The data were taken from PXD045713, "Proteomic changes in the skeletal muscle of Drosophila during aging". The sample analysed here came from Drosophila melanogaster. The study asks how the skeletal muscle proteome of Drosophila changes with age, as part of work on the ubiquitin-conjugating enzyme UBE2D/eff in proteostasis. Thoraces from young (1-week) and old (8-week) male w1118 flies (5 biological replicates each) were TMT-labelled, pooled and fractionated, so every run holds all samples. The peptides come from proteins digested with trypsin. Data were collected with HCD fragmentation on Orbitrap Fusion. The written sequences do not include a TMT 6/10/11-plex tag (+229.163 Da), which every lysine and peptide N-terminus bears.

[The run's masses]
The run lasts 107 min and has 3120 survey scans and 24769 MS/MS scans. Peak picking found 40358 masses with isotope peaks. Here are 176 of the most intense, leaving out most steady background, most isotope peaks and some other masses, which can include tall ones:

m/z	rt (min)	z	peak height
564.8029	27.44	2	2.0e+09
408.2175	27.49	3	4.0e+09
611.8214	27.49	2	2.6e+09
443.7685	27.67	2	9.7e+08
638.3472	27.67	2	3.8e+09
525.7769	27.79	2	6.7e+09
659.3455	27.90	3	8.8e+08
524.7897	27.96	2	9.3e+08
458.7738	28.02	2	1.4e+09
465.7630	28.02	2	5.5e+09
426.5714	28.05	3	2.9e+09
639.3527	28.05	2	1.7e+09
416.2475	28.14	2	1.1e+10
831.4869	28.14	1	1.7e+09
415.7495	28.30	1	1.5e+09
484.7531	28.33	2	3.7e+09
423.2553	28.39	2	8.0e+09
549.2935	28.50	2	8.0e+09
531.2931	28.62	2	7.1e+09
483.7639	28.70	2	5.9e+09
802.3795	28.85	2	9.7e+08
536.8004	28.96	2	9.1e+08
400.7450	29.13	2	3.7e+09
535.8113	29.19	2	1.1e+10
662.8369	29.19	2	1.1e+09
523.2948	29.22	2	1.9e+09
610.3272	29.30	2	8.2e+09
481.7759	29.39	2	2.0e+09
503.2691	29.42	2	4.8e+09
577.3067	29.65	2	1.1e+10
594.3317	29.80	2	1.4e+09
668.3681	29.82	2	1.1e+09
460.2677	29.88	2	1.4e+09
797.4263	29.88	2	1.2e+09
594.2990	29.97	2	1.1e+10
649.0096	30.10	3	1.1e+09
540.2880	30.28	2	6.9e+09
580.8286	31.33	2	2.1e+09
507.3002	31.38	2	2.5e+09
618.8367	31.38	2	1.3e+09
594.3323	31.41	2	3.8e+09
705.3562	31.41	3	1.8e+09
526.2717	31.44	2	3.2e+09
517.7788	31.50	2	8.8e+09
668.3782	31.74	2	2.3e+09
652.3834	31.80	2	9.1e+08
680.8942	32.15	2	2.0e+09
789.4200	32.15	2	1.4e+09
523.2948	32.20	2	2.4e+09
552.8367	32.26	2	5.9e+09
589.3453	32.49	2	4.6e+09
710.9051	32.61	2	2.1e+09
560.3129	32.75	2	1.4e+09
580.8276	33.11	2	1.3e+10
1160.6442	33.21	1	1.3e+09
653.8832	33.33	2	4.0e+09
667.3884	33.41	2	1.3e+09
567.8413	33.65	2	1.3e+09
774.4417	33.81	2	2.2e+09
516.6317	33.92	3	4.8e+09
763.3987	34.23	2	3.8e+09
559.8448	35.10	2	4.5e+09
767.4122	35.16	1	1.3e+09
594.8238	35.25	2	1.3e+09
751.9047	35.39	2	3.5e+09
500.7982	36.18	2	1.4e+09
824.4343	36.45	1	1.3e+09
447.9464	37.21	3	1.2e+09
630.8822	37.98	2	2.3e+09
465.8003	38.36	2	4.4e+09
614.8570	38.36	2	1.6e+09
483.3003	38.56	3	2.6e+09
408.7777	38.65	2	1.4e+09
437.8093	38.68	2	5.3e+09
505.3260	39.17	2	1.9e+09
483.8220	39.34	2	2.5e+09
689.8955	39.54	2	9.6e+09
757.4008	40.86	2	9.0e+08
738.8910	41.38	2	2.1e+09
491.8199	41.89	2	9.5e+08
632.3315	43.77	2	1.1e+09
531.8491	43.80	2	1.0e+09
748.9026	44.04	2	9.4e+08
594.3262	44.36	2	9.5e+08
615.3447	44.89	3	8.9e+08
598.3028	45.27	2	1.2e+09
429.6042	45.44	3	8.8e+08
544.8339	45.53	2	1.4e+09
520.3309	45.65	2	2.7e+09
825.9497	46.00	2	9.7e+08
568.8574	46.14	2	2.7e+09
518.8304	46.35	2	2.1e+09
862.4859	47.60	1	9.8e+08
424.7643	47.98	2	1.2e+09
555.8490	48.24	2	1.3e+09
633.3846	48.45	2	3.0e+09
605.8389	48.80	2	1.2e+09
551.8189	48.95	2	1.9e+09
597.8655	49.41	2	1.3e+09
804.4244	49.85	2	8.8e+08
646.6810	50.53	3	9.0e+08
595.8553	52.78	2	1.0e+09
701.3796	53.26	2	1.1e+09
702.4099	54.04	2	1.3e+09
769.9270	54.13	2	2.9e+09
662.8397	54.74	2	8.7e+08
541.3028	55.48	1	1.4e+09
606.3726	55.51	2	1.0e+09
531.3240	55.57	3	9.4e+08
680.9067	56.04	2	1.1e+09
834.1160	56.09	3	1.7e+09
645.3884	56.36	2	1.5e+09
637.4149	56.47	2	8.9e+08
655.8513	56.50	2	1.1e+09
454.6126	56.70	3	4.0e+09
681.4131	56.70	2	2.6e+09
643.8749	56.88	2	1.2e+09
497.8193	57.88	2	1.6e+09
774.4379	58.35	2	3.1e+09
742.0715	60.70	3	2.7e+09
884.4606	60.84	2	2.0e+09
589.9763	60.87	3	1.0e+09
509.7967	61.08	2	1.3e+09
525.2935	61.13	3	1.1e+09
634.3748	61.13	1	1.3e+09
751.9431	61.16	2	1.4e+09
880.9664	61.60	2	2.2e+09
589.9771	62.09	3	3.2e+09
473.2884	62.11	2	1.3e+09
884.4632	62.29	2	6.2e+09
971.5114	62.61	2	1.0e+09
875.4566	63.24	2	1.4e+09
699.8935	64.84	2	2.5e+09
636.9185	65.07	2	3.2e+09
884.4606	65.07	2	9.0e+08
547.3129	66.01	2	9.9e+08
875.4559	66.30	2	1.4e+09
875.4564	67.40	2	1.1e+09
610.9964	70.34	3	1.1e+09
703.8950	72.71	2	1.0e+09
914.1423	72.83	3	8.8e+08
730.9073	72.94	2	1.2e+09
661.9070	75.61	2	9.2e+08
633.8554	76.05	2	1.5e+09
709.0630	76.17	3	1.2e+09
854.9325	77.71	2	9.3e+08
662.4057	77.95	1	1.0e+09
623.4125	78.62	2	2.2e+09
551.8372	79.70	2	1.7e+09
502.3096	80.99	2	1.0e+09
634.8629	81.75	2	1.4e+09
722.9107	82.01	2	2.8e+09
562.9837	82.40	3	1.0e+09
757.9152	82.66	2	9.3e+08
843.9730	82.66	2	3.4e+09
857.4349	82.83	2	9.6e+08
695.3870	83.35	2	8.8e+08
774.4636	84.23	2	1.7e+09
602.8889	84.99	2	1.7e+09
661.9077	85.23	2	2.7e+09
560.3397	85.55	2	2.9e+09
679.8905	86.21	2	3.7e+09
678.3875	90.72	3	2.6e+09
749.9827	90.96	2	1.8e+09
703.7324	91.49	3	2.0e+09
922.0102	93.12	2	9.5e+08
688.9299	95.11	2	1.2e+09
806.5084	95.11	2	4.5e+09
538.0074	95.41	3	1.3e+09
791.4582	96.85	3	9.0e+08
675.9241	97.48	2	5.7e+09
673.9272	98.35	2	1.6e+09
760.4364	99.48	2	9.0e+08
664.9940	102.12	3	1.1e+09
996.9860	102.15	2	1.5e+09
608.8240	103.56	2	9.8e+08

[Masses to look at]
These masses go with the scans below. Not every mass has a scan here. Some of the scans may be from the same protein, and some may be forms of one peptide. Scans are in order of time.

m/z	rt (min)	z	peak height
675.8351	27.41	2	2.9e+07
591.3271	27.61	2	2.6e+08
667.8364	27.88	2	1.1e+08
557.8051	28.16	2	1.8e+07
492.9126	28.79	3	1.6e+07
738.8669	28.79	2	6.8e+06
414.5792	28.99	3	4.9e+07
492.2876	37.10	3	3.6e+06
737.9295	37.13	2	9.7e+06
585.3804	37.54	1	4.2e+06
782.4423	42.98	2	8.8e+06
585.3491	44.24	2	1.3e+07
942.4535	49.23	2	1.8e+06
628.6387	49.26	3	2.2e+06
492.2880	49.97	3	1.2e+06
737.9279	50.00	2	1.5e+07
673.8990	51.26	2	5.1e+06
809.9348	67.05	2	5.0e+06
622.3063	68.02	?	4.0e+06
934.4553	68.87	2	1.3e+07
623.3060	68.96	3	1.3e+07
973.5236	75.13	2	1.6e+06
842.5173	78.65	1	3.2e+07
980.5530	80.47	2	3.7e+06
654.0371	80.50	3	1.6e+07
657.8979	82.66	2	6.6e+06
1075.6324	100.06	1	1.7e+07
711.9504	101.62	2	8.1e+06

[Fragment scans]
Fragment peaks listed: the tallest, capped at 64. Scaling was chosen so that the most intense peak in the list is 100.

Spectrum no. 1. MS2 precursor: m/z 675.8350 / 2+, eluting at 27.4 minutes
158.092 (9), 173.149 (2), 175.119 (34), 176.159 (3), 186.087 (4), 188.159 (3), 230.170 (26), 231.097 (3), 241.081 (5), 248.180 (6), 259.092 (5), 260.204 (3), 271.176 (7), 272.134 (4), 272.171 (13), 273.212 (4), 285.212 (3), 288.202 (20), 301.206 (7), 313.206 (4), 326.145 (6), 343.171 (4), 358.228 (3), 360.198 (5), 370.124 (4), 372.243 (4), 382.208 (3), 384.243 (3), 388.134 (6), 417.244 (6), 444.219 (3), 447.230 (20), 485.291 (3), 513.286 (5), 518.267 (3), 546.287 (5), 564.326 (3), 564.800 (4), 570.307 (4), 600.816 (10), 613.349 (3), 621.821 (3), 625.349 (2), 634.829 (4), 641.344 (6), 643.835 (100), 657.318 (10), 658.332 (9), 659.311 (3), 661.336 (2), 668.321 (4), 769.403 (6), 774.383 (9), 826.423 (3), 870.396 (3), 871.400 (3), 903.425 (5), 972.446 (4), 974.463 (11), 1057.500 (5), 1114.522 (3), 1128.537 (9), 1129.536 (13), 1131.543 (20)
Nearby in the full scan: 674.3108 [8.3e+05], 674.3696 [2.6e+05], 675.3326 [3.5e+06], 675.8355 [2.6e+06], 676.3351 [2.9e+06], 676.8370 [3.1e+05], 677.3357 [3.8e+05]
Fragment matches:
175.119: y1
360.198: y3
518.267: y5
774.383: y8
903.425: y9
974.463: y10
158.092: y1-NH3
343.171: y3-NH3
444.219: y4-NH3
384.243: b2-CH4SO
513.286: b3-CH4SO
570.307: b4-CH4SO
641.344: b5-CH4SO
769.403: b6-CH4SO
826.423: b7-CH4SO
643.835: precursor-CH4SO++
230.170: cleaved tag
Sequence: M[Oxidation]AEGAQGTGQR (near certain, 99%)
Source protein: ER membrane protein complex subunit 4 (EMC4, Q9VNQ3)

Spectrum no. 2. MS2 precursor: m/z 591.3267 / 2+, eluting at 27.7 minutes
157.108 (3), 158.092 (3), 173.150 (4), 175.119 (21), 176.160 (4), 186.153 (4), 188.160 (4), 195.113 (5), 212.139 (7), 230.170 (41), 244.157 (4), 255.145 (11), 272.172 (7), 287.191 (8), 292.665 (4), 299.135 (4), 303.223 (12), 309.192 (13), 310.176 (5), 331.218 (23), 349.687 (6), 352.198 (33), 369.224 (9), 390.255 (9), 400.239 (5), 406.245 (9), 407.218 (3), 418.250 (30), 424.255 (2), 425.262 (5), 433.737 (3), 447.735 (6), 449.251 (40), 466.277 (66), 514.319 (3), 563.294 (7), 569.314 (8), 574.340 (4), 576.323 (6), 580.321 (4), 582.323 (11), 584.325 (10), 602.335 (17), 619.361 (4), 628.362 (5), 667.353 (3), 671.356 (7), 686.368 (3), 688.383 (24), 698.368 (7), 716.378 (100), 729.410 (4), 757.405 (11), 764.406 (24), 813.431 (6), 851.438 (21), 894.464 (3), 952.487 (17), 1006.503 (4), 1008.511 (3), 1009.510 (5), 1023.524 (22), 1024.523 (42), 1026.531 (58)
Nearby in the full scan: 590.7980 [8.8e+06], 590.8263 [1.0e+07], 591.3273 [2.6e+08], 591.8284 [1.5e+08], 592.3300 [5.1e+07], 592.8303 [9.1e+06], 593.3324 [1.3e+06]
Fragment matches:
175.119: y1
272.172: y2
369.224: y3
466.277: y4
580.321: y5
667.353: y6
764.406: y7
851.438: y8
331.218: b1
418.250: b2
602.335: b4
716.378: b5
813.431: b6
157.108: y1-H2O
158.092: y1-NH3
255.145: y2-NH3
352.198: y3-NH3
449.251: y4-NH3
563.294: y5-NH3
400.239: b2-H2O
584.325: b4-H2O
698.368: b5-H2O
303.223: a1
390.255: a2
574.340: a4
688.383: a5
582.323: precursor-H2O++
195.113: int. PP
299.135: int. PSN
230.170: cleaved tag
Sequence: TSPSNPPPR (near certain, 99%)
Source protein: RIC3 acetylcholine receptor chaperone, isoform C (RIC-3, Q9W2N4)

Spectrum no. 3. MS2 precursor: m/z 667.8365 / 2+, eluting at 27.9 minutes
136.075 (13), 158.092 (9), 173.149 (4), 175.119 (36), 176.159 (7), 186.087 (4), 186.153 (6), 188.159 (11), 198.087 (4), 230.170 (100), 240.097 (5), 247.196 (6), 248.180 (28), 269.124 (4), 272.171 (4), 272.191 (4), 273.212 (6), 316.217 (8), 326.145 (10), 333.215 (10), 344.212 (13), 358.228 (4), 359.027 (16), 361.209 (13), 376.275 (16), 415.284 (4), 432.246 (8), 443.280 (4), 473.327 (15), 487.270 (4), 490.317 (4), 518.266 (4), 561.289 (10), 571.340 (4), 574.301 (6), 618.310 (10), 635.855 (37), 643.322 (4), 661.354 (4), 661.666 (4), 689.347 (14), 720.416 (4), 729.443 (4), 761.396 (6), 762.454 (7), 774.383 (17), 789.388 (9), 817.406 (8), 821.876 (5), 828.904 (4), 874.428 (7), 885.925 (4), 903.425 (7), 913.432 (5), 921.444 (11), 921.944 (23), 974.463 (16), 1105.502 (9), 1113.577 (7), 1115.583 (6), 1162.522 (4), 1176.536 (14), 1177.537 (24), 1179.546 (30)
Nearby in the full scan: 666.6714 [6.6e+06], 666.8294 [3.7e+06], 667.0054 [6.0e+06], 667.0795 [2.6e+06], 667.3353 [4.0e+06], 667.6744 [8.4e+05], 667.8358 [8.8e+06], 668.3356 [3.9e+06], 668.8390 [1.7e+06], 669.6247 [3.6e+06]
Relative to scan 1, the neutral mass is about 16.00 Da lighter. Shared peaks include that scan's y1, y5, y8, y9 and y10.
Fragment matches:
175.119: y1
518.266: y5
774.383: y8
903.425: y9
974.463: y10
361.209: b1
432.246: b2
561.289: b3
618.310: b4
689.347: b5
817.406: b6
874.428: b7
158.092: y1-NH3
333.215: a1
661.354: a5
230.170: cleaved tag
Sequence: MAEGAQGTGQR (near certain, 99%)
Source protein: ER membrane protein complex subunit 4 (EMC4, Q9VNQ3)

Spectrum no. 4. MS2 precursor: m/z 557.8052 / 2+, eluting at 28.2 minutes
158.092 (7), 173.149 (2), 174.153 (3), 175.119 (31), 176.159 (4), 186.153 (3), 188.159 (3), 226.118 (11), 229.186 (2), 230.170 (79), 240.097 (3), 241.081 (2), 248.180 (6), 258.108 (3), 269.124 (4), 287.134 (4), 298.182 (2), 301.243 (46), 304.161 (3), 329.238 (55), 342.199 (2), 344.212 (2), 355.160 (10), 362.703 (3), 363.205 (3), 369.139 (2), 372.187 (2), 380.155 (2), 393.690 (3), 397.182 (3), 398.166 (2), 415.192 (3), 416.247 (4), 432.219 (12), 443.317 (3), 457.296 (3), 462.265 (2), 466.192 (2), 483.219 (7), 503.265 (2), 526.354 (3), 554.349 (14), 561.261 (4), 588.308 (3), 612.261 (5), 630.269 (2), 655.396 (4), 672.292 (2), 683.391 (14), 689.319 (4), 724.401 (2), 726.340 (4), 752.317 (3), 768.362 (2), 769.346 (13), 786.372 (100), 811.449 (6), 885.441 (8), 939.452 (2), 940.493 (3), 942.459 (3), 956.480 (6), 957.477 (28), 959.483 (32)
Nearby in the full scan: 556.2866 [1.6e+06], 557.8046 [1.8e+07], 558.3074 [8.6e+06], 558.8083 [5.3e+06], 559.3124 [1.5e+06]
Fragment matches:
175.119: y1
304.161: y2
432.219: y3
561.261: y4
689.319: y5
786.372: y6
393.690: y6++
329.238: b1
554.349: b3
683.391: b4
811.449: b5
940.493: b6
158.092: y1-NH3
287.134: y2-NH3
415.192: y3-NH3
672.292: y5-NH3
768.362: y6-H2O
769.346: y6-NH3
301.243: a1
526.354: a3
655.396: a4
226.118: int. PQ
240.097: int. QE-H2O
258.108: int. QE
355.160: int. PQE
483.219: int. PQEQ
612.261: int. PQEQE
230.170: cleaved tag
Sequence: VPQEQER (near certain, 99%)
Source protein: Probable citrate synthase, mitochondrial (Cs1, Q9W401)

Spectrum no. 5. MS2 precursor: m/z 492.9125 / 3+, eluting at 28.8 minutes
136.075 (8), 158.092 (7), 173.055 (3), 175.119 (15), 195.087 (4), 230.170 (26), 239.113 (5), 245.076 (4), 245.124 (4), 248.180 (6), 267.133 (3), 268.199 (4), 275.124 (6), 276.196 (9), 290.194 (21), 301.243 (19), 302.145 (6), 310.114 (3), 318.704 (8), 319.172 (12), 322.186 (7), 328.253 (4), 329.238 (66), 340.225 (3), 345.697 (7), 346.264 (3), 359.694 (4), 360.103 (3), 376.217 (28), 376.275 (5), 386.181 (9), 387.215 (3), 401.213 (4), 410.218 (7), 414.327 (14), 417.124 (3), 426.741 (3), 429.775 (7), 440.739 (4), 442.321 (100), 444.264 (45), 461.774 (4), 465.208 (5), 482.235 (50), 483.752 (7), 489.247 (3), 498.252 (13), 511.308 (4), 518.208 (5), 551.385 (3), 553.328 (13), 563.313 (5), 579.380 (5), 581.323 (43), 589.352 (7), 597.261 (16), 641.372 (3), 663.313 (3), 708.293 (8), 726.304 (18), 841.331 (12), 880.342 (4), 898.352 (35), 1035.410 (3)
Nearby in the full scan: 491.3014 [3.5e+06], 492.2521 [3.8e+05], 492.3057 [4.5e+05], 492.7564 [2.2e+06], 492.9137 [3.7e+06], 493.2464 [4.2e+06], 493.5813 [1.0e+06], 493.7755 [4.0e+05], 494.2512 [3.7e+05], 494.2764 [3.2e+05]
Fragment matches:
175.119: y1
319.172: y3
482.235: y4
597.261: y5
726.304: y6
841.331: y7
898.352: y8
1035.410: y9
518.208: y9++
329.238: b1
442.321: b2
579.380: b3
290.194: b3++
318.704: b4++
376.217: b5++
440.739: b6++
498.252: b7++
158.092: y1-NH3
245.124: y2-NH3
302.145: y3-NH3
465.208: y4-NH3
708.293: y6-H2O
880.342: y8-H2O
489.247: b7-H2O++
301.243: a1
414.327: a2
551.385: a3
173.055: int. GD
195.087: int. HG
245.076: int. DE
310.114: int. HGD
360.103: int. DED
417.124: int. GDED
136.075: imm(Y)
230.170: cleaved tag
Sequence: VIHGDEDYGSR (near certain, 99%)
Source protein: Chascon, isoform D (chas, X2JE77)

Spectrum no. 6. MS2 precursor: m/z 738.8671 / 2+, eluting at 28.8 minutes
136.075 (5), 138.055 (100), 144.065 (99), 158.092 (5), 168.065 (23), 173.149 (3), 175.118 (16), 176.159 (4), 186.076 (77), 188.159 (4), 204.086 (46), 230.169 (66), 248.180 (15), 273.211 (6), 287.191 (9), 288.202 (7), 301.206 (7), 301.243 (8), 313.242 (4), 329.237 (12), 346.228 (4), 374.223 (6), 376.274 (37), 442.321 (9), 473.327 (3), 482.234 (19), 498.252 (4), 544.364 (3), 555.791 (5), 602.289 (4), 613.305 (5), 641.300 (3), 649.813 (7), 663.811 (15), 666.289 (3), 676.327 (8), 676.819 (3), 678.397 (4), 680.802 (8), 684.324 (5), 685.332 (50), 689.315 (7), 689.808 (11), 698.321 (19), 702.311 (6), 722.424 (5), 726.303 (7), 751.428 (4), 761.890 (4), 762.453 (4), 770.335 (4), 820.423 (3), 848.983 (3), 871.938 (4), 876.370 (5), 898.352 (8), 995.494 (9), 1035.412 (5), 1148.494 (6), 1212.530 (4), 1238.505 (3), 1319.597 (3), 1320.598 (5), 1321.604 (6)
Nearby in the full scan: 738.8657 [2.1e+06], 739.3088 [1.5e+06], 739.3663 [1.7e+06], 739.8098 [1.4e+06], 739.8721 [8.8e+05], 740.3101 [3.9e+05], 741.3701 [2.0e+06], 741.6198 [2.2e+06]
Same neutral mass as scan 5, at another charge and at about the same time. Recurring here: that scan's b1, b2, b7++, y1, y4, y6, y8 and y9.
Fragment matches:
175.118: y1
482.234: y4
726.303: y6
898.352: y8
1035.412: y9
1148.494: y10
329.237: b1
442.321: b2
751.428: b5
995.494: b7
498.252: b7++
158.092: y1-NH3
301.243: a1
136.075: imm(Y)
230.169: cleaved tag
Sequence: VIHGDEDYGSR (very likely, 90%)
Source protein: Chascon, isoform D (chas, X2JE77)

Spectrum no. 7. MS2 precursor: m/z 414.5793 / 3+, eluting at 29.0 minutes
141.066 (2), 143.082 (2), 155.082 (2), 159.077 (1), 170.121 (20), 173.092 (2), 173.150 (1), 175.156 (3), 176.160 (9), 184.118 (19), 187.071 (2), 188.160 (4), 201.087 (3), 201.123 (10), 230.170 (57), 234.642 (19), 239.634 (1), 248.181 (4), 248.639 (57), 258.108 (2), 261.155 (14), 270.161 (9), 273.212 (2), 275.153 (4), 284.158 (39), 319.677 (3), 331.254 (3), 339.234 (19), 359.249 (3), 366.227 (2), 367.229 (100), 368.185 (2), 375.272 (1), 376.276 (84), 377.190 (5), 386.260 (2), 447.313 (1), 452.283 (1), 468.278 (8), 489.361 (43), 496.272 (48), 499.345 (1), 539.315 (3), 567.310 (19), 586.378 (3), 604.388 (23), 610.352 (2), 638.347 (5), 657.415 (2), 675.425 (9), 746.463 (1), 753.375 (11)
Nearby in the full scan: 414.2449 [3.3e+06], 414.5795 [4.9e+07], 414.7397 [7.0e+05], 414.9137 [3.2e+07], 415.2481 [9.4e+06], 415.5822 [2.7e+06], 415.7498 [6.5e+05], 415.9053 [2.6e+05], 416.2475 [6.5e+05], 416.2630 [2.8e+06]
Fragment matches:
376.276: y1
489.361: y2
675.425: y4
746.463: y5
367.229: b1
184.118: b1++
496.272: b2
248.639: b2++
567.310: b3
284.158: b3++
753.375: b5
377.190: b5++
359.249: y1-NH3
657.415: y4-H2O
239.634: b2-H2O++
275.153: b3-H2O++
368.185: b5-H2O++
339.234: a1
468.278: a2
539.315: a3
159.077: int. AD-CO
173.092: int. EA-CO
187.071: int. AD
201.087: int. EA
258.108: int. ADA
230.170: cleaved tag
Sequence: HEADAIK (likely, 70%)

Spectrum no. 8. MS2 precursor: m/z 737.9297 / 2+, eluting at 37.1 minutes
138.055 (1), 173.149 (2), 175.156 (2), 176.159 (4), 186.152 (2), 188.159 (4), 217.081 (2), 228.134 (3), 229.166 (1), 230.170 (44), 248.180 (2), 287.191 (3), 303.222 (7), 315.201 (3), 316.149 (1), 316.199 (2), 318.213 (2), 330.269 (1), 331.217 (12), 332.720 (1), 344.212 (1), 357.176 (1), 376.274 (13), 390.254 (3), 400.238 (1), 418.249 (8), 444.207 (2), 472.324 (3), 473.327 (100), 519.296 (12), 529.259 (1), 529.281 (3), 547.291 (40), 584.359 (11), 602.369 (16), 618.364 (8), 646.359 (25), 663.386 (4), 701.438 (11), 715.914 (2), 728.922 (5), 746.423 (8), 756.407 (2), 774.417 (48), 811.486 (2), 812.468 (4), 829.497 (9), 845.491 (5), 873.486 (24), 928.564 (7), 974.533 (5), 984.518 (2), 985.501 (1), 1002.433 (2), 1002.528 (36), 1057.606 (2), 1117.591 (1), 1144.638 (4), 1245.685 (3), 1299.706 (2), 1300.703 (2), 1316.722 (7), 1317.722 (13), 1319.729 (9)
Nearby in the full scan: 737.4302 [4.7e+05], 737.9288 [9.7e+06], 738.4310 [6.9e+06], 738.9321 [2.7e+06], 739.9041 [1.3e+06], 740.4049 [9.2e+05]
Fragment matches:
376.274: y1
473.327: y2
602.369: y3
701.438: y4
829.497: y5
928.564: y6
1057.606: y7
1144.638: y8
331.217: b1
418.249: b2
547.291: b3
646.359: b4
774.417: b5
873.486: b6
1002.528: b7
584.359: y3-H2O
811.486: y5-H2O
812.468: y5-NH3
400.238: b2-H2O
529.281: b3-H2O
756.407: b5-H2O
984.518: b7-H2O
985.501: b7-NH3
303.222: a1
390.254: a2
519.296: a3
618.364: a4
746.423: a5
845.491: a6
974.533: a7
728.922: precursor-H2O++
217.081: int. SE
228.134: int. VQ
316.149: int. SEV
357.176: int. EVQ
444.207: int. SEVQ
230.170: cleaved tag
Sequence: TSEVQVEPK (near certain, 99%)
Source protein: Zinc finger FYVE domain-containing protein (Sara, Q960V6)

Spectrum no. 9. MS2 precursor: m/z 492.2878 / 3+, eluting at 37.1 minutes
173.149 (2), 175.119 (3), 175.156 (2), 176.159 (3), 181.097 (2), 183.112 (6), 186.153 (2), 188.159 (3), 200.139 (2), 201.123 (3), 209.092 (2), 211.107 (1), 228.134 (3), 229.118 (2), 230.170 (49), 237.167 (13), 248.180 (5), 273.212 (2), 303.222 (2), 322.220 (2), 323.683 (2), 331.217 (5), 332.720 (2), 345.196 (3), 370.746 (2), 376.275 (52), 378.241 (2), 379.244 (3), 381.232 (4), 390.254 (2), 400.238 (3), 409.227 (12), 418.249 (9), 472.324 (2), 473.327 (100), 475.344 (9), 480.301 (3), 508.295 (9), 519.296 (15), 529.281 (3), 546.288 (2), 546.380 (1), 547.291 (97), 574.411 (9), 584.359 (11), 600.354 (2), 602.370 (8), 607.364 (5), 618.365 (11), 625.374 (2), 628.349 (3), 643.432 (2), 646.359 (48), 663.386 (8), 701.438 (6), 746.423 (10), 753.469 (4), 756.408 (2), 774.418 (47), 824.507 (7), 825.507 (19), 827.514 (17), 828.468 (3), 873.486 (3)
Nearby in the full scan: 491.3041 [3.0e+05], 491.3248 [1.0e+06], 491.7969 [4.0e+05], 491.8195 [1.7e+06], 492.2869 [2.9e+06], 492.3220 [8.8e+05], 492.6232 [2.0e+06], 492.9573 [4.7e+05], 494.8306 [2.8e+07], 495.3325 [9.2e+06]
Same neutral mass as scan 8, in a different charge state and at about the same time. The peaks in common include that scan's b3, b4, b5, b6, y1, y2, y3 and y4.
Fragment matches:
376.275: y1
473.327: y2
237.167: y2++
602.370: y3
701.438: y4
331.217: b1
418.249: b2
547.291: b3
646.359: b4
774.418: b5
873.486: b6
584.359: y3-H2O
400.238: b2-H2O
529.281: b3-H2O
628.349: b4-H2O
756.408: b5-H2O
303.222: a1
390.254: a2
519.296: a3
618.365: a4
746.423: a5
200.139: int. VQ-CO
201.123: int. EV-CO
211.107: int. EV-H2O
228.134: int. VQ
229.118: int. EV
230.170: cleaved tag
Sequence: TSEVQVEPK (near certain, 99%)
Source protein: Zinc finger FYVE domain-containing protein (Sara, Q960V6)

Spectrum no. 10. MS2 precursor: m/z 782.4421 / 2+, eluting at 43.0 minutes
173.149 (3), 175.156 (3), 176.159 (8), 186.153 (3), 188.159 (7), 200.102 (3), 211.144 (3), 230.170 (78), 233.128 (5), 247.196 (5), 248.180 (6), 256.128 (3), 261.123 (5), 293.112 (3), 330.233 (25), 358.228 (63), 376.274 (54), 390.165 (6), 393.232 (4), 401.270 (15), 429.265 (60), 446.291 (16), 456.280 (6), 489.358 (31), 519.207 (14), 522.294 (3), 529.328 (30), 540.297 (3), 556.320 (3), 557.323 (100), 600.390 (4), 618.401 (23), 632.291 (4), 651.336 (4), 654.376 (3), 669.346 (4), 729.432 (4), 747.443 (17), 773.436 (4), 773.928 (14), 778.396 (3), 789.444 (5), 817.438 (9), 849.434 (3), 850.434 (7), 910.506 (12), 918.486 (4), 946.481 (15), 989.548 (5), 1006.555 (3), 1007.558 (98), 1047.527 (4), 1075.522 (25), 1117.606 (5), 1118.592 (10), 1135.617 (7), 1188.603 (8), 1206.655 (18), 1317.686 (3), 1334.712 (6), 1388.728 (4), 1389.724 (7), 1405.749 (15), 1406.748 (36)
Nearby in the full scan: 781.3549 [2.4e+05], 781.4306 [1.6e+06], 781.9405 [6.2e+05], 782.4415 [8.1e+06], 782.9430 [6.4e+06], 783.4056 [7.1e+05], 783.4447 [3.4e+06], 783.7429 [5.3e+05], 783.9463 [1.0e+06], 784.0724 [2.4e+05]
Fragment matches:
376.274: y1
489.358: y2
618.401: y3
747.443: y4
910.506: y5
1007.558: y6
1135.617: y7
1206.655: y8
358.228: b1
429.265: b2
557.323: b3
654.376: b4
817.438: b5
946.481: b6
1075.522: b7
1188.603: b8
600.390: y3-H2O
729.432: y4-H2O
989.548: y6-H2O
1117.606: y7-H2O
1118.592: y7-NH3
540.297: b3-NH3
330.233: a1
401.270: a2
529.328: a3
789.444: a5
918.486: a6
1047.527: a7
773.436: precursor-H2O++
773.928: precursor-NH3++
200.102: int. AQ
233.128: int. PY-CO
261.123: int. PY
293.112: int. YE
390.165: int. PYE
519.207: int. PYEE
632.291: int. PYEEI
230.170: cleaved tag
Sequence: QAQPYEEIK (near certain, 99%)
Source protein: tRNA (cytosine(34)-C(5))-methyltransferase (Nsun2, Q9W4M9)

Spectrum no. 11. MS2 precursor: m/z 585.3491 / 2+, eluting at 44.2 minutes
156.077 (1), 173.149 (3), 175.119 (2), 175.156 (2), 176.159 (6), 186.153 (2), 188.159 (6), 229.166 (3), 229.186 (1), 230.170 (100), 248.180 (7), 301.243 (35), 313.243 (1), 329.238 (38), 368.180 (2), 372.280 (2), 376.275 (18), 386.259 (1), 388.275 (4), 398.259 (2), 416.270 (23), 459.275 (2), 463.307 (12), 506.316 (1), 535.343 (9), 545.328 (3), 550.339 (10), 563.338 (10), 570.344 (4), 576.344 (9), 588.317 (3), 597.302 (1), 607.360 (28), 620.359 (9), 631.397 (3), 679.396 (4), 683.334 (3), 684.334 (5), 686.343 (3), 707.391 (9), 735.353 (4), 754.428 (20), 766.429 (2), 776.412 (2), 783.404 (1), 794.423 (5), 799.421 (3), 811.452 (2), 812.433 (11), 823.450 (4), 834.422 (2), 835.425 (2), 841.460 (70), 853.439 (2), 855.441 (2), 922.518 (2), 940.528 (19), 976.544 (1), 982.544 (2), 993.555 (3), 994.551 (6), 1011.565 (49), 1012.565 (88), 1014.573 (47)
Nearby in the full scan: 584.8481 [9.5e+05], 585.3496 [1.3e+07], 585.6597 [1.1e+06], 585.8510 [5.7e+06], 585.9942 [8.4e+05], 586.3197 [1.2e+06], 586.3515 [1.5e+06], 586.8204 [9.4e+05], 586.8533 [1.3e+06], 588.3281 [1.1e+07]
Fragment matches:
376.275: y1
463.307: y2
550.339: y3
607.360: y4
754.428: y5
841.460: y6
329.238: b1
416.270: b2
563.338: b3
620.359: b4
707.391: b5
794.423: b6
823.450: y6-H2O
398.259: b2-H2O
545.328: b3-H2O
776.412: b6-H2O
301.243: a1
388.275: a2
535.343: a3
679.396: a5
766.429: a6
576.344: precursor-H2O++
230.170: cleaved tag
Sequence: VSFGSSK (near certain, 99%)
Source protein: Uncharacterized protein, isoform C (Pripl4, Q9VYM7)

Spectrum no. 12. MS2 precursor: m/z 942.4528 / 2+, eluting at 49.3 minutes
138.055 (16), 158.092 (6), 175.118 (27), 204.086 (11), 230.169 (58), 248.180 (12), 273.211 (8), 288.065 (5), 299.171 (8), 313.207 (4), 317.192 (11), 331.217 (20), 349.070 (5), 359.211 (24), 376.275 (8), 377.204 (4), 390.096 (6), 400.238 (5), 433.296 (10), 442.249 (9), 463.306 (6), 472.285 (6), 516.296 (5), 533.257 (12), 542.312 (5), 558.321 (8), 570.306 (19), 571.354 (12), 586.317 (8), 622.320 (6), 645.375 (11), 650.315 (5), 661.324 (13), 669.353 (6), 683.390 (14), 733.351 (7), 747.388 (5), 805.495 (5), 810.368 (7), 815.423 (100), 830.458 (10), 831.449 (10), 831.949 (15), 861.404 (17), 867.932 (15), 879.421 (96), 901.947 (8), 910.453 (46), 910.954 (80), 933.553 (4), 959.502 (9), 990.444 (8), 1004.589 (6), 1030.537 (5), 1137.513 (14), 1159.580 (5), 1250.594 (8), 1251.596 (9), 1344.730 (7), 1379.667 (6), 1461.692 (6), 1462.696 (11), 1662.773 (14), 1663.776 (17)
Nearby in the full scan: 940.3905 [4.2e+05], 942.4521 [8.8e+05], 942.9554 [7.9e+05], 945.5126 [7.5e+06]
Fragment matches:
175.118: y1
317.192: y3
661.324: y6
861.404: y8
990.444: y9
1137.513: y10
1250.594: y11
359.211: b1
747.388: b4
158.092: y1-NH3
1461.692: y13-CH4SO
442.249: b2-CH4SO
570.306: b3-CH4SO
683.390: b4-CH4SO
830.458: b5-CH4SO
959.502: b6-CH4SO
1030.537: b7-CH4SO
1159.580: b8-CH4SO
331.217: a1
910.453: precursor-CH4SO++
230.169: cleaved tag
910.954: precursor-CH4SO++ iso1
1251.596: y11 iso1
Sequence: EM[Oxidation]QLFEAETNEAAR (near certain, 99%)
Source protein: Mitochondrial potassium channel ATP-binding subunit (Dmel\CG1824, Q9VYL5)

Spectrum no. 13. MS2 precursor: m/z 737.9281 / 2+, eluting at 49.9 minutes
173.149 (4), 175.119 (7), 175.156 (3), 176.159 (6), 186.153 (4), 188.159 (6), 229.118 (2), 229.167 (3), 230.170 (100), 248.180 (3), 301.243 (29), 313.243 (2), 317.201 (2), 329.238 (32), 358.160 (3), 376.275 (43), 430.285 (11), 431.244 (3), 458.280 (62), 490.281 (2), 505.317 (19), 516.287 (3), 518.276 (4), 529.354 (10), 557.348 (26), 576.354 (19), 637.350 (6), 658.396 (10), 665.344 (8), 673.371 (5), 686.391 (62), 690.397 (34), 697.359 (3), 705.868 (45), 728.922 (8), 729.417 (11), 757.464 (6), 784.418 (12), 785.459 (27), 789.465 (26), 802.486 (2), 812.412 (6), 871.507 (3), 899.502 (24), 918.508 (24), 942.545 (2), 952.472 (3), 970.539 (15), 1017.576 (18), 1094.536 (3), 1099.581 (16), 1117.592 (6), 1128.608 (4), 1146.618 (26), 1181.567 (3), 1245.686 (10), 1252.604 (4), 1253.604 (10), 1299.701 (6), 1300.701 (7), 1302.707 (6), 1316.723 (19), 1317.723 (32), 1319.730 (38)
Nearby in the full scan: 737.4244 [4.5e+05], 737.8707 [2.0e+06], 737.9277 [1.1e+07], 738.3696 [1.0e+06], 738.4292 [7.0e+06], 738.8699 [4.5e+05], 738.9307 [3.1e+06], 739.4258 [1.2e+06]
Fragment matches:
376.275: y1
505.317: y2
576.354: y3
690.397: y4
789.465: y5
918.508: y6
1017.576: y7
1146.618: y8
329.238: b1
458.280: b2
557.348: b3
686.391: b4
785.459: b5
899.502: b6
970.539: b7
1099.581: b8
673.371: y4-NH3
1128.608: y8-H2O
301.243: a1
430.285: a2
529.354: a3
658.396: a4
757.464: a5
871.507: a6
942.545: a7
728.922: precursor-H2O++
729.417: precursor-NH3++
229.118: int. EV
358.160: int. EVE
230.170: cleaved tag
Sequence: VEVEVNAEK (near certain, 99%)
Source protein: TBC1 domain family member 30 (blobby, A0A0B4LH08)

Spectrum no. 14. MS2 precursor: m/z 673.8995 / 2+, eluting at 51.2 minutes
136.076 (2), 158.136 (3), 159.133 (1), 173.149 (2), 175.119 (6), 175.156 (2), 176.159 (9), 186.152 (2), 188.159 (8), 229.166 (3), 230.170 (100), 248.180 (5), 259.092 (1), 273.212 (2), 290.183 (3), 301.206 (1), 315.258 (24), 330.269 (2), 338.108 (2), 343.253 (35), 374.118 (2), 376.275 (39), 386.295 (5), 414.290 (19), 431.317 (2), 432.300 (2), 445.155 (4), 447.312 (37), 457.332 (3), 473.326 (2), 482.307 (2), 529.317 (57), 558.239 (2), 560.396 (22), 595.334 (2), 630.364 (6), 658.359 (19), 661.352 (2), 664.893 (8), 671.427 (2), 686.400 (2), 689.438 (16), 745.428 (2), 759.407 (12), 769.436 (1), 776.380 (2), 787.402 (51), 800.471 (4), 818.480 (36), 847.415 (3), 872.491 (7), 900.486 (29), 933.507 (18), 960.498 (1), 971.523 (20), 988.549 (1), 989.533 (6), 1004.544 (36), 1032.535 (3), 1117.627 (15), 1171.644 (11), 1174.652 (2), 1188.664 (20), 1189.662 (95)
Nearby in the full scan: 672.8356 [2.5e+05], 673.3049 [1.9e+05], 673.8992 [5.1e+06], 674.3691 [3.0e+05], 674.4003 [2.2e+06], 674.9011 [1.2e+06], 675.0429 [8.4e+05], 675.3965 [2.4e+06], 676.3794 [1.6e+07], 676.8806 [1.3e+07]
Fragment matches:
376.275: y1
447.312: y2
560.396: y3
689.438: y4
818.480: y5
933.507: y6
1004.544: y7
343.253: b1
414.290: b2
529.317: b3
658.359: b4
787.402: b5
900.486: b6
971.523: b7
671.427: y4-H2O
800.471: y5-H2O
315.258: a1
386.295: a2
630.364: a4
759.407: a5
872.491: a6
664.893: precursor-H2O++
259.092: int. EE
374.118: int. DEE
445.155: int. ADEE
230.170: cleaved tag
Sequence: LADEEIAK (near certain, 99%)
Source protein: Alkaline phosphatase (Alp2, Q9W274)

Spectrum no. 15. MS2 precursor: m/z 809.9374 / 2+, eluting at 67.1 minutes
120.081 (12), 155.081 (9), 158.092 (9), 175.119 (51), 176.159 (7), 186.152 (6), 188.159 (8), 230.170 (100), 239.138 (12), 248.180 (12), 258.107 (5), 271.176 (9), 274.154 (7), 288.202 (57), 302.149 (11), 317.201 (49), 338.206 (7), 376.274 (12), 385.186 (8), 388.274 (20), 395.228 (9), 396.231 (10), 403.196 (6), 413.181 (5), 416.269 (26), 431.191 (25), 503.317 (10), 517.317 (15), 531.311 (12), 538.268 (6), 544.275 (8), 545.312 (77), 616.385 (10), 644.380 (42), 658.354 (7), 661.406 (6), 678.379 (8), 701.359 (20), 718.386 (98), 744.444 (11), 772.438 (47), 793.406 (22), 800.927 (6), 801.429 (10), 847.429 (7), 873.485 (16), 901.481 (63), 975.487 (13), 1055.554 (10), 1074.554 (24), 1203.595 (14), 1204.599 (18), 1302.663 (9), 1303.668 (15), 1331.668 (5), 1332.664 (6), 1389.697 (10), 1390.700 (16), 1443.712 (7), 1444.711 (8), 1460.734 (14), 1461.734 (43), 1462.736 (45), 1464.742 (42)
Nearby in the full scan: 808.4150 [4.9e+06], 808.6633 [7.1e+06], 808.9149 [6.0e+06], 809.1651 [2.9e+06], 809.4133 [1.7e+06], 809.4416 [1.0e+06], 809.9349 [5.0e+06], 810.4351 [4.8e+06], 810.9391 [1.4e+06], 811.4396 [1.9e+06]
Fragment matches:
175.119: y1
288.202: y2
718.386: y6
847.429: y7
975.487: y8
1074.554: y9
1203.595: y10
1302.663: y11
317.201: b1
416.269: b2
545.312: b3
644.380: b4
772.438: b5
901.481: b6
1055.554: b8
1331.668: b10
158.092: y1-NH3
271.176: y2-NH3
701.359: y6-NH3
388.274: a2
517.317: a3
616.385: a4
744.444: a5
873.485: a6
1303.668: a10
800.927: precursor-H2O++
155.081: int. PG
258.107: int. QE
302.149: int. PGF
431.191: int. EPGF
544.275: int. PGFEL
120.081: imm(F)
230.170: cleaved tag
801.429: precursor-H2O++ iso1
1204.599: y10 iso1
1332.664: b10 iso1
Sequence: SVEVQEPGFELR (near certain, 99%)
Source protein: Teneurin-m (Ten-m, O61307)

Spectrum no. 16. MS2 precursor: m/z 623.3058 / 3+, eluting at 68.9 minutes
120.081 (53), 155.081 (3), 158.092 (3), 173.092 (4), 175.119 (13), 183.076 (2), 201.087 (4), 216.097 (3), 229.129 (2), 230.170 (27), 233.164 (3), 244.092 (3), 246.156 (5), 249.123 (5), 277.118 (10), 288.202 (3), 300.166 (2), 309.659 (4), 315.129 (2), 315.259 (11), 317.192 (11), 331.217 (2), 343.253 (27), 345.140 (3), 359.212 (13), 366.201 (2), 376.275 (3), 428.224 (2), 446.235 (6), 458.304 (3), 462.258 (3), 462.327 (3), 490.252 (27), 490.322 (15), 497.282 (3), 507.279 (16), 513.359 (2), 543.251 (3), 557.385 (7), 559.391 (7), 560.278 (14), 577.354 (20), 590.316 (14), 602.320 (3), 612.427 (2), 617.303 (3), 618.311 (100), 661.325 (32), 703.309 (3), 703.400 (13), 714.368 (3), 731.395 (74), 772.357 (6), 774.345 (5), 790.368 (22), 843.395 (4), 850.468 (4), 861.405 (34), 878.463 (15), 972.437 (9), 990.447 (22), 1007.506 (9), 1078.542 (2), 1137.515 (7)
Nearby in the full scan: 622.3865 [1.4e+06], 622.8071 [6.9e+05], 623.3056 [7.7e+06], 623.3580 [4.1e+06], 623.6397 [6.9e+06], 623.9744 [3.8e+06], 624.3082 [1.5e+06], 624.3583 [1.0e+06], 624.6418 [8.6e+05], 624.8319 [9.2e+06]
Against scan 12, the neutral mass is about 16.00 Da lighter. Shared peaks include scan 12's b1, y1, y3, y6, y8, y9 and y10. Moved by the same mass: scan 12's b4 to 731.395.
Fragment matches:
175.119: y1
246.156: y2
317.192: y3
446.235: y4
560.278: y5
661.325: y6
790.368: y7
861.405: y8
990.447: y9
1137.515: y10
359.212: b1
490.252: b2
618.311: b3
731.395: b4
878.463: b5
1007.506: b6
1078.542: b7
158.092: y1-NH3
229.129: y2-NH3
300.166: y3-NH3
428.224: y4-H2O
543.251: y5-NH3
772.357: y7-H2O
843.395: y8-H2O
972.437: y9-H2O
714.368: b4-NH3
331.217: a1
462.258: a2
590.316: a3
703.400: a4
850.468: a5
617.303: precursor-H2O+++
173.092: int. EA-CO
183.076: int. EA-H2O
201.087: int. EA
216.097: int. TN
244.092: int. NE
249.123: int. FE-CO
277.118: int. FE
315.129: int. NEA
345.140: int. ETN
120.081: imm(F)
230.170: cleaved tag
Sequence: EMQLFEAETNEAAR (near certain, 99%)
Source protein: Mitochondrial potassium channel ATP-binding subunit (Dmel\CG1824, Q9VYL5)

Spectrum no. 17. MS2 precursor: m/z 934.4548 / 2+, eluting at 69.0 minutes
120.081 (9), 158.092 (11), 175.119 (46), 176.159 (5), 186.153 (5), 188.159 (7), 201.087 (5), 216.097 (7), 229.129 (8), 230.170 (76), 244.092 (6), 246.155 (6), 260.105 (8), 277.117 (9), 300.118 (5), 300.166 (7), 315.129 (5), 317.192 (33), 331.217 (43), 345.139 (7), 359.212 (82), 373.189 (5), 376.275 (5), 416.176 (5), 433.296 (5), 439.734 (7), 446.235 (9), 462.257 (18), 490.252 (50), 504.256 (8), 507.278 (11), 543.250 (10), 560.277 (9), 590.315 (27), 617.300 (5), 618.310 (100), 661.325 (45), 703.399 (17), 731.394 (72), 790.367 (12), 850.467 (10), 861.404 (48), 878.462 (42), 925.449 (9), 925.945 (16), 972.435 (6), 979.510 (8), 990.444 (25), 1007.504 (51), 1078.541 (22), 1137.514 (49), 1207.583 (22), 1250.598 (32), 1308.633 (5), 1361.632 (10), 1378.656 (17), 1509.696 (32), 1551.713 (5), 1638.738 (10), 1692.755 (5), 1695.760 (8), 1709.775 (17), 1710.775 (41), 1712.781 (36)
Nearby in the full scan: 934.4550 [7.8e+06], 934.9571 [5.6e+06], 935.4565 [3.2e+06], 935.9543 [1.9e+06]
Same neutral mass as scan 16, in a different charge state and at about the same time. Shared peaks include that scan's y3, y4, y5, y6, y7, y8, y9 and y10.
Fragment matches:
175.119: y1
246.155: y2
317.192: y3
446.235: y4
560.277: y5
661.325: y6
790.367: y7
861.404: y8
990.444: y9
1137.514: y10
1250.598: y11
1378.656: y12
1509.696: y13
359.212: b1
490.252: b2
618.310: b3
731.394: b4
878.462: b5
1007.504: b6
1078.541: b7
1207.583: b8
1308.633: b9
1551.713: b11
158.092: y1-NH3
229.129: y2-NH3
300.166: y3-NH3
543.250: y5-NH3
972.435: y9-H2O
1361.632: y12-NH3
331.217: a1
462.257: a2
590.315: a3
703.399: a4
850.467: a5
979.510: a6
925.449: precursor-H2O++
925.945: precursor-NH3++
201.087: int. EA
216.097: int. TN
244.092: int. NE
260.105: int. MQ
277.117: int. FE
315.129: int. NEA
345.139: int. ETN
373.189: int. MQL
416.176: int. AETN
120.081: imm(F)
230.170: cleaved tag
Sequence: EMQLFEAETNEAAR (near certain, 99%)
Source protein: Mitochondrial potassium channel ATP-binding subunit (Dmel\CG1824, Q9VYL5)

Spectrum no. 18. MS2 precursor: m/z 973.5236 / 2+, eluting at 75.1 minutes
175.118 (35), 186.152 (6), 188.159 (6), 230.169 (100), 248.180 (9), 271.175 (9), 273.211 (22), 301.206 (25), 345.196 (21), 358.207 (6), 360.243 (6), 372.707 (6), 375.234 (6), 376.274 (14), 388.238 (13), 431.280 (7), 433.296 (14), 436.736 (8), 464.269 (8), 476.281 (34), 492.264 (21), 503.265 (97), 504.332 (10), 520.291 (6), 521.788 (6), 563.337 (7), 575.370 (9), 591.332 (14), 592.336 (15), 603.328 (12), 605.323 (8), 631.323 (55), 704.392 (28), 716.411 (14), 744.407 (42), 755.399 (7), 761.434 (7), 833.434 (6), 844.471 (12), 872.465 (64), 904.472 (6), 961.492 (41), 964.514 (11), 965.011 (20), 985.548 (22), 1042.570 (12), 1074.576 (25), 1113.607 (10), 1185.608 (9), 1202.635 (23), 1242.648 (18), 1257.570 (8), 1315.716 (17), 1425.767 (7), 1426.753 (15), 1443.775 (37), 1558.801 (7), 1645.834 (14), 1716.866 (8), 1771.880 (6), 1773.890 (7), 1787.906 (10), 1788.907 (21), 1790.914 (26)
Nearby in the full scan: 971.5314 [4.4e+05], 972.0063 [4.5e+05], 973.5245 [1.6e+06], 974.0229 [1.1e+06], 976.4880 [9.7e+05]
Fragment matches:
175.118: y1
375.234: y3
476.281: y4
605.323: y5
704.392: y6
833.434: y7
904.472: y8
961.492: y9
1074.576: y10
1202.635: y11
1315.716: y12
1443.775: y13
1558.801: y14
1645.834: y15
301.206: b1
388.238: b2
503.265: b3
631.323: b4
744.407: b5
872.465: b6
985.548: b7
1042.570: b8
1113.607: b9
1242.648: b10
271.175: y2-NH3
358.207: y3-NH3
1185.608: y11-NH3
1425.767: y13-H2O
1426.753: y13-NH3
273.211: a1
360.243: a2
603.328: a4
716.411: a5
844.471: a6
964.514: precursor-H2O++
965.011: precursor-NH3++
230.169: cleaved tag
Sequence: ASDQLQIGAEVETSLR (near certain, 99%)
Source protein: Mitochondrial import receptor subunit TOM40 homolog 1 (Tom40, Q9U4L6)

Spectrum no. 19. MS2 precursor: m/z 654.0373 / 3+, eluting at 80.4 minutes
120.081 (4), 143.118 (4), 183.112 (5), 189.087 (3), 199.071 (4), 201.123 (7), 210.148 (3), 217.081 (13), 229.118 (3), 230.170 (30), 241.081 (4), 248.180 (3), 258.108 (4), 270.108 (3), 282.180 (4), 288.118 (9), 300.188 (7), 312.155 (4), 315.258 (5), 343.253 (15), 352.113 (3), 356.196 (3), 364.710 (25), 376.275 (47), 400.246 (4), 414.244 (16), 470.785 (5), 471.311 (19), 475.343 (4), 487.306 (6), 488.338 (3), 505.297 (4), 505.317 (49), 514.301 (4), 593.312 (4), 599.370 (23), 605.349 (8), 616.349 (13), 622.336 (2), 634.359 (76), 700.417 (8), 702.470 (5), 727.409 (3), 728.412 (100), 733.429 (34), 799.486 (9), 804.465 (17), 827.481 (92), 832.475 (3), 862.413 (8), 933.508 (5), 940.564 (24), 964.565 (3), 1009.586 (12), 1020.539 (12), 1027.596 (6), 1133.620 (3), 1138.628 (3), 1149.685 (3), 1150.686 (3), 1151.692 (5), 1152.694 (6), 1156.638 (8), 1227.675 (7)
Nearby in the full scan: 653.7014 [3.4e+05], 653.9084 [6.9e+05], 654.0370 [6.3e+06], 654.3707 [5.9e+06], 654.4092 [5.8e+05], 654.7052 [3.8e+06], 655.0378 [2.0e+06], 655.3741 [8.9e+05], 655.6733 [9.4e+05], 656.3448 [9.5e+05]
Fragment matches:
376.275: y1
505.317: y2
634.359: y3
733.429: y4
804.465: y5
933.508: y6
1020.539: y7
1133.620: y8
343.253: b1
471.311: b2
599.370: b3
728.412: b4
827.481: b5
940.564: b6
1027.596: b7
1156.638: b8
1227.675: b9
487.306: y2-H2O
616.349: y3-H2O
1009.586: b7-H2O
1138.628: b8-H2O
315.258: a1
700.417: a4
799.486: a5
183.112: int. IS-H2O
189.087: int. SE-CO
199.071: int. SE-H2O
201.123: int. IS
217.081: int. SE
229.118: int. EV
258.108: int. QE
270.108: int. SEA-H2O
282.180: int. VIS-H2O
288.118: int. SEA
300.188: int. VIS
230.170: cleaved tag
Sequence: IQQEVISEAVEEK (near certain, 99%)
Source protein: TBC1 domain family member 30 (blobby, A0A0B4LH08)

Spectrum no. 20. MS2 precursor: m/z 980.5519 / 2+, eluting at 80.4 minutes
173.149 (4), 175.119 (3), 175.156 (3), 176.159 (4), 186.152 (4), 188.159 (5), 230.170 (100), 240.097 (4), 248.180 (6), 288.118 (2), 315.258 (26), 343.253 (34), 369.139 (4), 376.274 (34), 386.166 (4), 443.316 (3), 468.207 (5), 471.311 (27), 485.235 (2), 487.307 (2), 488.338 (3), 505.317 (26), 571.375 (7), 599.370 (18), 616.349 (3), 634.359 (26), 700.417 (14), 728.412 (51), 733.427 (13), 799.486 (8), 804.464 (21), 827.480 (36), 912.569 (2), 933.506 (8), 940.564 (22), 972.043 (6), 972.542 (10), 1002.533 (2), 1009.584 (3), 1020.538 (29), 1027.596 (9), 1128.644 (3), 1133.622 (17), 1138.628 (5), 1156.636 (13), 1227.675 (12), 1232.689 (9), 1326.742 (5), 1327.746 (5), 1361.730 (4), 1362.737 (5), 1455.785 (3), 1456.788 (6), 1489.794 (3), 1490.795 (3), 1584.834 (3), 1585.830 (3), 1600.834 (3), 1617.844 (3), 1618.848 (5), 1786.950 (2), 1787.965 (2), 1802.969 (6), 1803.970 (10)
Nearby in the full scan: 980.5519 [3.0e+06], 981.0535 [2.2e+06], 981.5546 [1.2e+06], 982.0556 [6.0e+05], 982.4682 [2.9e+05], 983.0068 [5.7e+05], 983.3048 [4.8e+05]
Same neutral mass as scan 19, at another charge and at about the same time. Recurring here: that scan's y1, y2, y3, y4, y5, y6, y7 and y8.
Fragment matches:
376.274: y1
505.317: y2
634.359: y3
733.427: y4
804.464: y5
933.506: y6
1020.538: y7
1133.622: y8
1232.689: y9
1361.730: y10
1489.794: y11
1617.844: y12
343.253: b1
471.311: b2
599.370: b3
728.412: b4
827.480: b5
940.564: b6
1027.596: b7
1156.636: b8
1227.675: b9
1326.742: b10
1455.785: b11
1584.834: b12
487.307: y2-H2O
616.349: y3-H2O
1002.533: y7-H2O
1600.834: y12-NH3
1009.584: b7-H2O
1138.628: b8-H2O
315.258: a1
443.316: a2
571.375: a3
700.417: a4
799.486: a5
912.569: a6
1128.644: a8
972.043: precursor-NH3++
288.118: int. SEA
386.166: int. QQE
485.235: int. QQEV
230.170: cleaved tag
972.542: precursor-NH3++ iso1
1327.746: b10 iso1
1362.737: y10 iso1
1490.795: y11 iso1
1585.830: b12 iso1
1618.848: y12 iso1
Sequence: IQQEVISEAVEEK (near certain, 99%)
Source protein: TBC1 domain family member 30 (blobby, A0A0B4LH08)

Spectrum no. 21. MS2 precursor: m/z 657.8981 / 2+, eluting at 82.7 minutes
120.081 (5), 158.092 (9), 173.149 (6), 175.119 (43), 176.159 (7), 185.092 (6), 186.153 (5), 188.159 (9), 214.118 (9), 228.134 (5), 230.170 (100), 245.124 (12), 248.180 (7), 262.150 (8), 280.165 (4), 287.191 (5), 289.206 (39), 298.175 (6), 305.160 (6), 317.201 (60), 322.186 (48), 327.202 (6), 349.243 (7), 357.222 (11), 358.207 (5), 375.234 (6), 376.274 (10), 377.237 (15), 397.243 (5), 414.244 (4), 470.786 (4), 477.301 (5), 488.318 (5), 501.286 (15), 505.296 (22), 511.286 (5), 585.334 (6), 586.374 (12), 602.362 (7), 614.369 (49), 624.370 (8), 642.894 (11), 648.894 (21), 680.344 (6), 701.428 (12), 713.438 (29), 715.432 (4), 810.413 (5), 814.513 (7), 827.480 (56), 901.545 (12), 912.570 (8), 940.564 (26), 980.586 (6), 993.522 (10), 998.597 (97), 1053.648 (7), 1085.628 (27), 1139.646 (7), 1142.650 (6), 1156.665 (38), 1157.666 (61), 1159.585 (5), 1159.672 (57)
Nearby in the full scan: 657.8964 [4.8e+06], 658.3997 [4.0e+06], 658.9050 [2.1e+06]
Fragment matches:
175.119: y1
262.150: y2
375.234: y3
488.318: y4
602.362: y5
701.428: y6
814.513: y7
901.545: y8
998.597: y9
317.201: b1
501.286: b3
614.369: b4
713.438: b5
827.480: b6
940.564: b7
1053.648: b8
158.092: y1-NH3
245.124: y2-NH3
357.222: y3-H2O
358.207: y3-NH3
585.334: y5-NH3
980.586: y9-H2O
289.206: a1
586.374: a4
912.570: a7
648.894: precursor-H2O++
185.092: int. PS
214.118: int. VN
228.134: int. NL
280.165: int. PSI-H2O
298.175: int. PSI
327.202: int. IVN
397.243: int. PSIV
511.286: int. PSIVN
624.370: int. PSIVNL
230.170: cleaved tag
Sequence: SPSIVNLISR (near certain, 99%)
Source protein: Chascon, isoform D (chas, X2JE77)

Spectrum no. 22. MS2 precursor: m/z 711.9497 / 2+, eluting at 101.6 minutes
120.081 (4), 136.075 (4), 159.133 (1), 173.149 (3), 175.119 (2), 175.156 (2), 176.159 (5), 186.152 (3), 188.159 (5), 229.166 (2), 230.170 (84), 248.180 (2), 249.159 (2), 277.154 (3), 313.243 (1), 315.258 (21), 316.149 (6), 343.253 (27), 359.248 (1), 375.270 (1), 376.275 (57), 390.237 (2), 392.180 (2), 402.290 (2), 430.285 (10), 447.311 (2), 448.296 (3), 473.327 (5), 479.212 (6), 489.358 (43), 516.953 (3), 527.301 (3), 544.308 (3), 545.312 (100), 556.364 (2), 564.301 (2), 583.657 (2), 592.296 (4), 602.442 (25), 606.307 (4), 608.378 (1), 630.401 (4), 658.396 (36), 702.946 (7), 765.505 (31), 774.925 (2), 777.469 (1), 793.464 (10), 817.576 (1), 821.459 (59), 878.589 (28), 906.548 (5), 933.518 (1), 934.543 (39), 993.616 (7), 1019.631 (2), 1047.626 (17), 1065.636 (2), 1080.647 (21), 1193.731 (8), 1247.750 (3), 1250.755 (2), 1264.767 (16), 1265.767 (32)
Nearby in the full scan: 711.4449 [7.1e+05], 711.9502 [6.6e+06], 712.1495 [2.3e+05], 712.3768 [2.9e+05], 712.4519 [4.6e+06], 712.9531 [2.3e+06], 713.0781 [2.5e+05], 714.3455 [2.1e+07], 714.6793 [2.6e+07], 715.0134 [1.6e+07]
Fragment matches:
376.275: y1
489.358: y2
602.442: y3
765.505: y4
878.589: y5
993.616: y6
1080.647: y7
343.253: b1
430.285: b2
545.312: b3
658.396: b4
821.459: b5
934.543: b6
1047.626: b7
359.248: y1-NH3
527.301: b3-H2O
315.258: a1
402.290: a2
630.401: a4
793.464: a5
906.548: a6
1019.631: a7
702.946: precursor-H2O++
249.159: int. IY-CO
277.154: int. IY
316.149: int. SDI
390.237: int. IYI
392.180: int. DIY
479.212: int. SDIY
136.075: imm(Y)
230.170: cleaved tag
Sequence: LSDIYIIK (near certain, 99%)
Source protein: Zinc finger FYVE domain-containing protein (Sara, Q960V6)

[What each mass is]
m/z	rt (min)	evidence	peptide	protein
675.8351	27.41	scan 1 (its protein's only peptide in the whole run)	M[Oxidation]AEGAQGTGQR	EMC4 (rests on one peptide)
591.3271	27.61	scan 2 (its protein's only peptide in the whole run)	TSPSNPPPR	RIC-3 (rests on one peptide)
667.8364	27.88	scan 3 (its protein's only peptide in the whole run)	MAEGAQGTGQR	EMC4 (rests on one peptide)
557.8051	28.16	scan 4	VPQEQER	Cs1
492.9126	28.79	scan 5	VIHGDEDYGSR	chas
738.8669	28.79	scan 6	VIHGDEDYGSR	chas
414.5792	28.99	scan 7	HEADAIK (uncertain)	-
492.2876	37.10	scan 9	TSEVQVEPK	Sara
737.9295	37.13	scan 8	TSEVQVEPK	Sara
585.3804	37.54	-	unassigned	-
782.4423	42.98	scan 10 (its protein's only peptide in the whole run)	QAQPYEEIK	Nsun2 (rests on one peptide)
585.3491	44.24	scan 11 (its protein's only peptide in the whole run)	VSFGSSK	Pripl4 (rests on one peptide)
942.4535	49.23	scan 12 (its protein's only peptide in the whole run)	EM[Oxidation]QLFEAETNEAAR	Mitochondrial potassium channel ATP-binding subunit (Q9VYL5) (rests on one peptide)
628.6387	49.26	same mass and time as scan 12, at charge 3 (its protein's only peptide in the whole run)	EM[Oxidation]QLFEAETNEAAR	Mitochondrial potassium channel ATP-binding subunit (Q9VYL5) (rests on one peptide)
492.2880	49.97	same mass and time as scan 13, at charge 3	VEVEVNAEK	blobby
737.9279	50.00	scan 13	VEVEVNAEK	blobby
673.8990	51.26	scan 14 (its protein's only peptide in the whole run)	LADEEIAK	Alp2 (rests on one peptide)
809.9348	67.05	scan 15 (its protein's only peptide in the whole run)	SVEVQEPGFELR	Ten-m (rests on one peptide)
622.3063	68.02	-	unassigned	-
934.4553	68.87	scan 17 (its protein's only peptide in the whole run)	EMQLFEAETNEAAR	Mitochondrial potassium channel ATP-binding subunit (Q9VYL5) (rests on one peptide)
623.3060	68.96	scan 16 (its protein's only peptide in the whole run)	EMQLFEAETNEAAR	Mitochondrial potassium channel ATP-binding subunit (Q9VYL5) (rests on one peptide)
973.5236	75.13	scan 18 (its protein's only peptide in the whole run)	ASDQLQIGAEVETSLR	Tom40 (rests on one peptide)
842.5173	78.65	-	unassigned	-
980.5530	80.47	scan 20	IQQEVISEAVEEK	blobby
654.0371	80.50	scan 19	IQQEVISEAVEEK	blobby
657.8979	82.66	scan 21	SPSIVNLISR	chas
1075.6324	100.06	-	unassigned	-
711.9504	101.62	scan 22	LSDIYIIK	Sara

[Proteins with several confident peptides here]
- Scans 5, 6 and 21: 2 peptides of Chascon, isoform D (chas, X2JE77). These scans cover residues 1424-1433 and 1474-1484 of its 1558 residues.
- Scans 8, 9 and 22: 2 peptides of Zinc finger FYVE domain-containing protein (Sara, Q960V6). These scans cover residues 170-178 and 1231-1238 of its 1343 residues.
- Scans 13, 19 and 20: 2 peptides of TBC1 domain family member 30 (blobby, A0A0B4LH08). These scans cover residues 1462-1470 and 1539-1551 of its 3213 residues.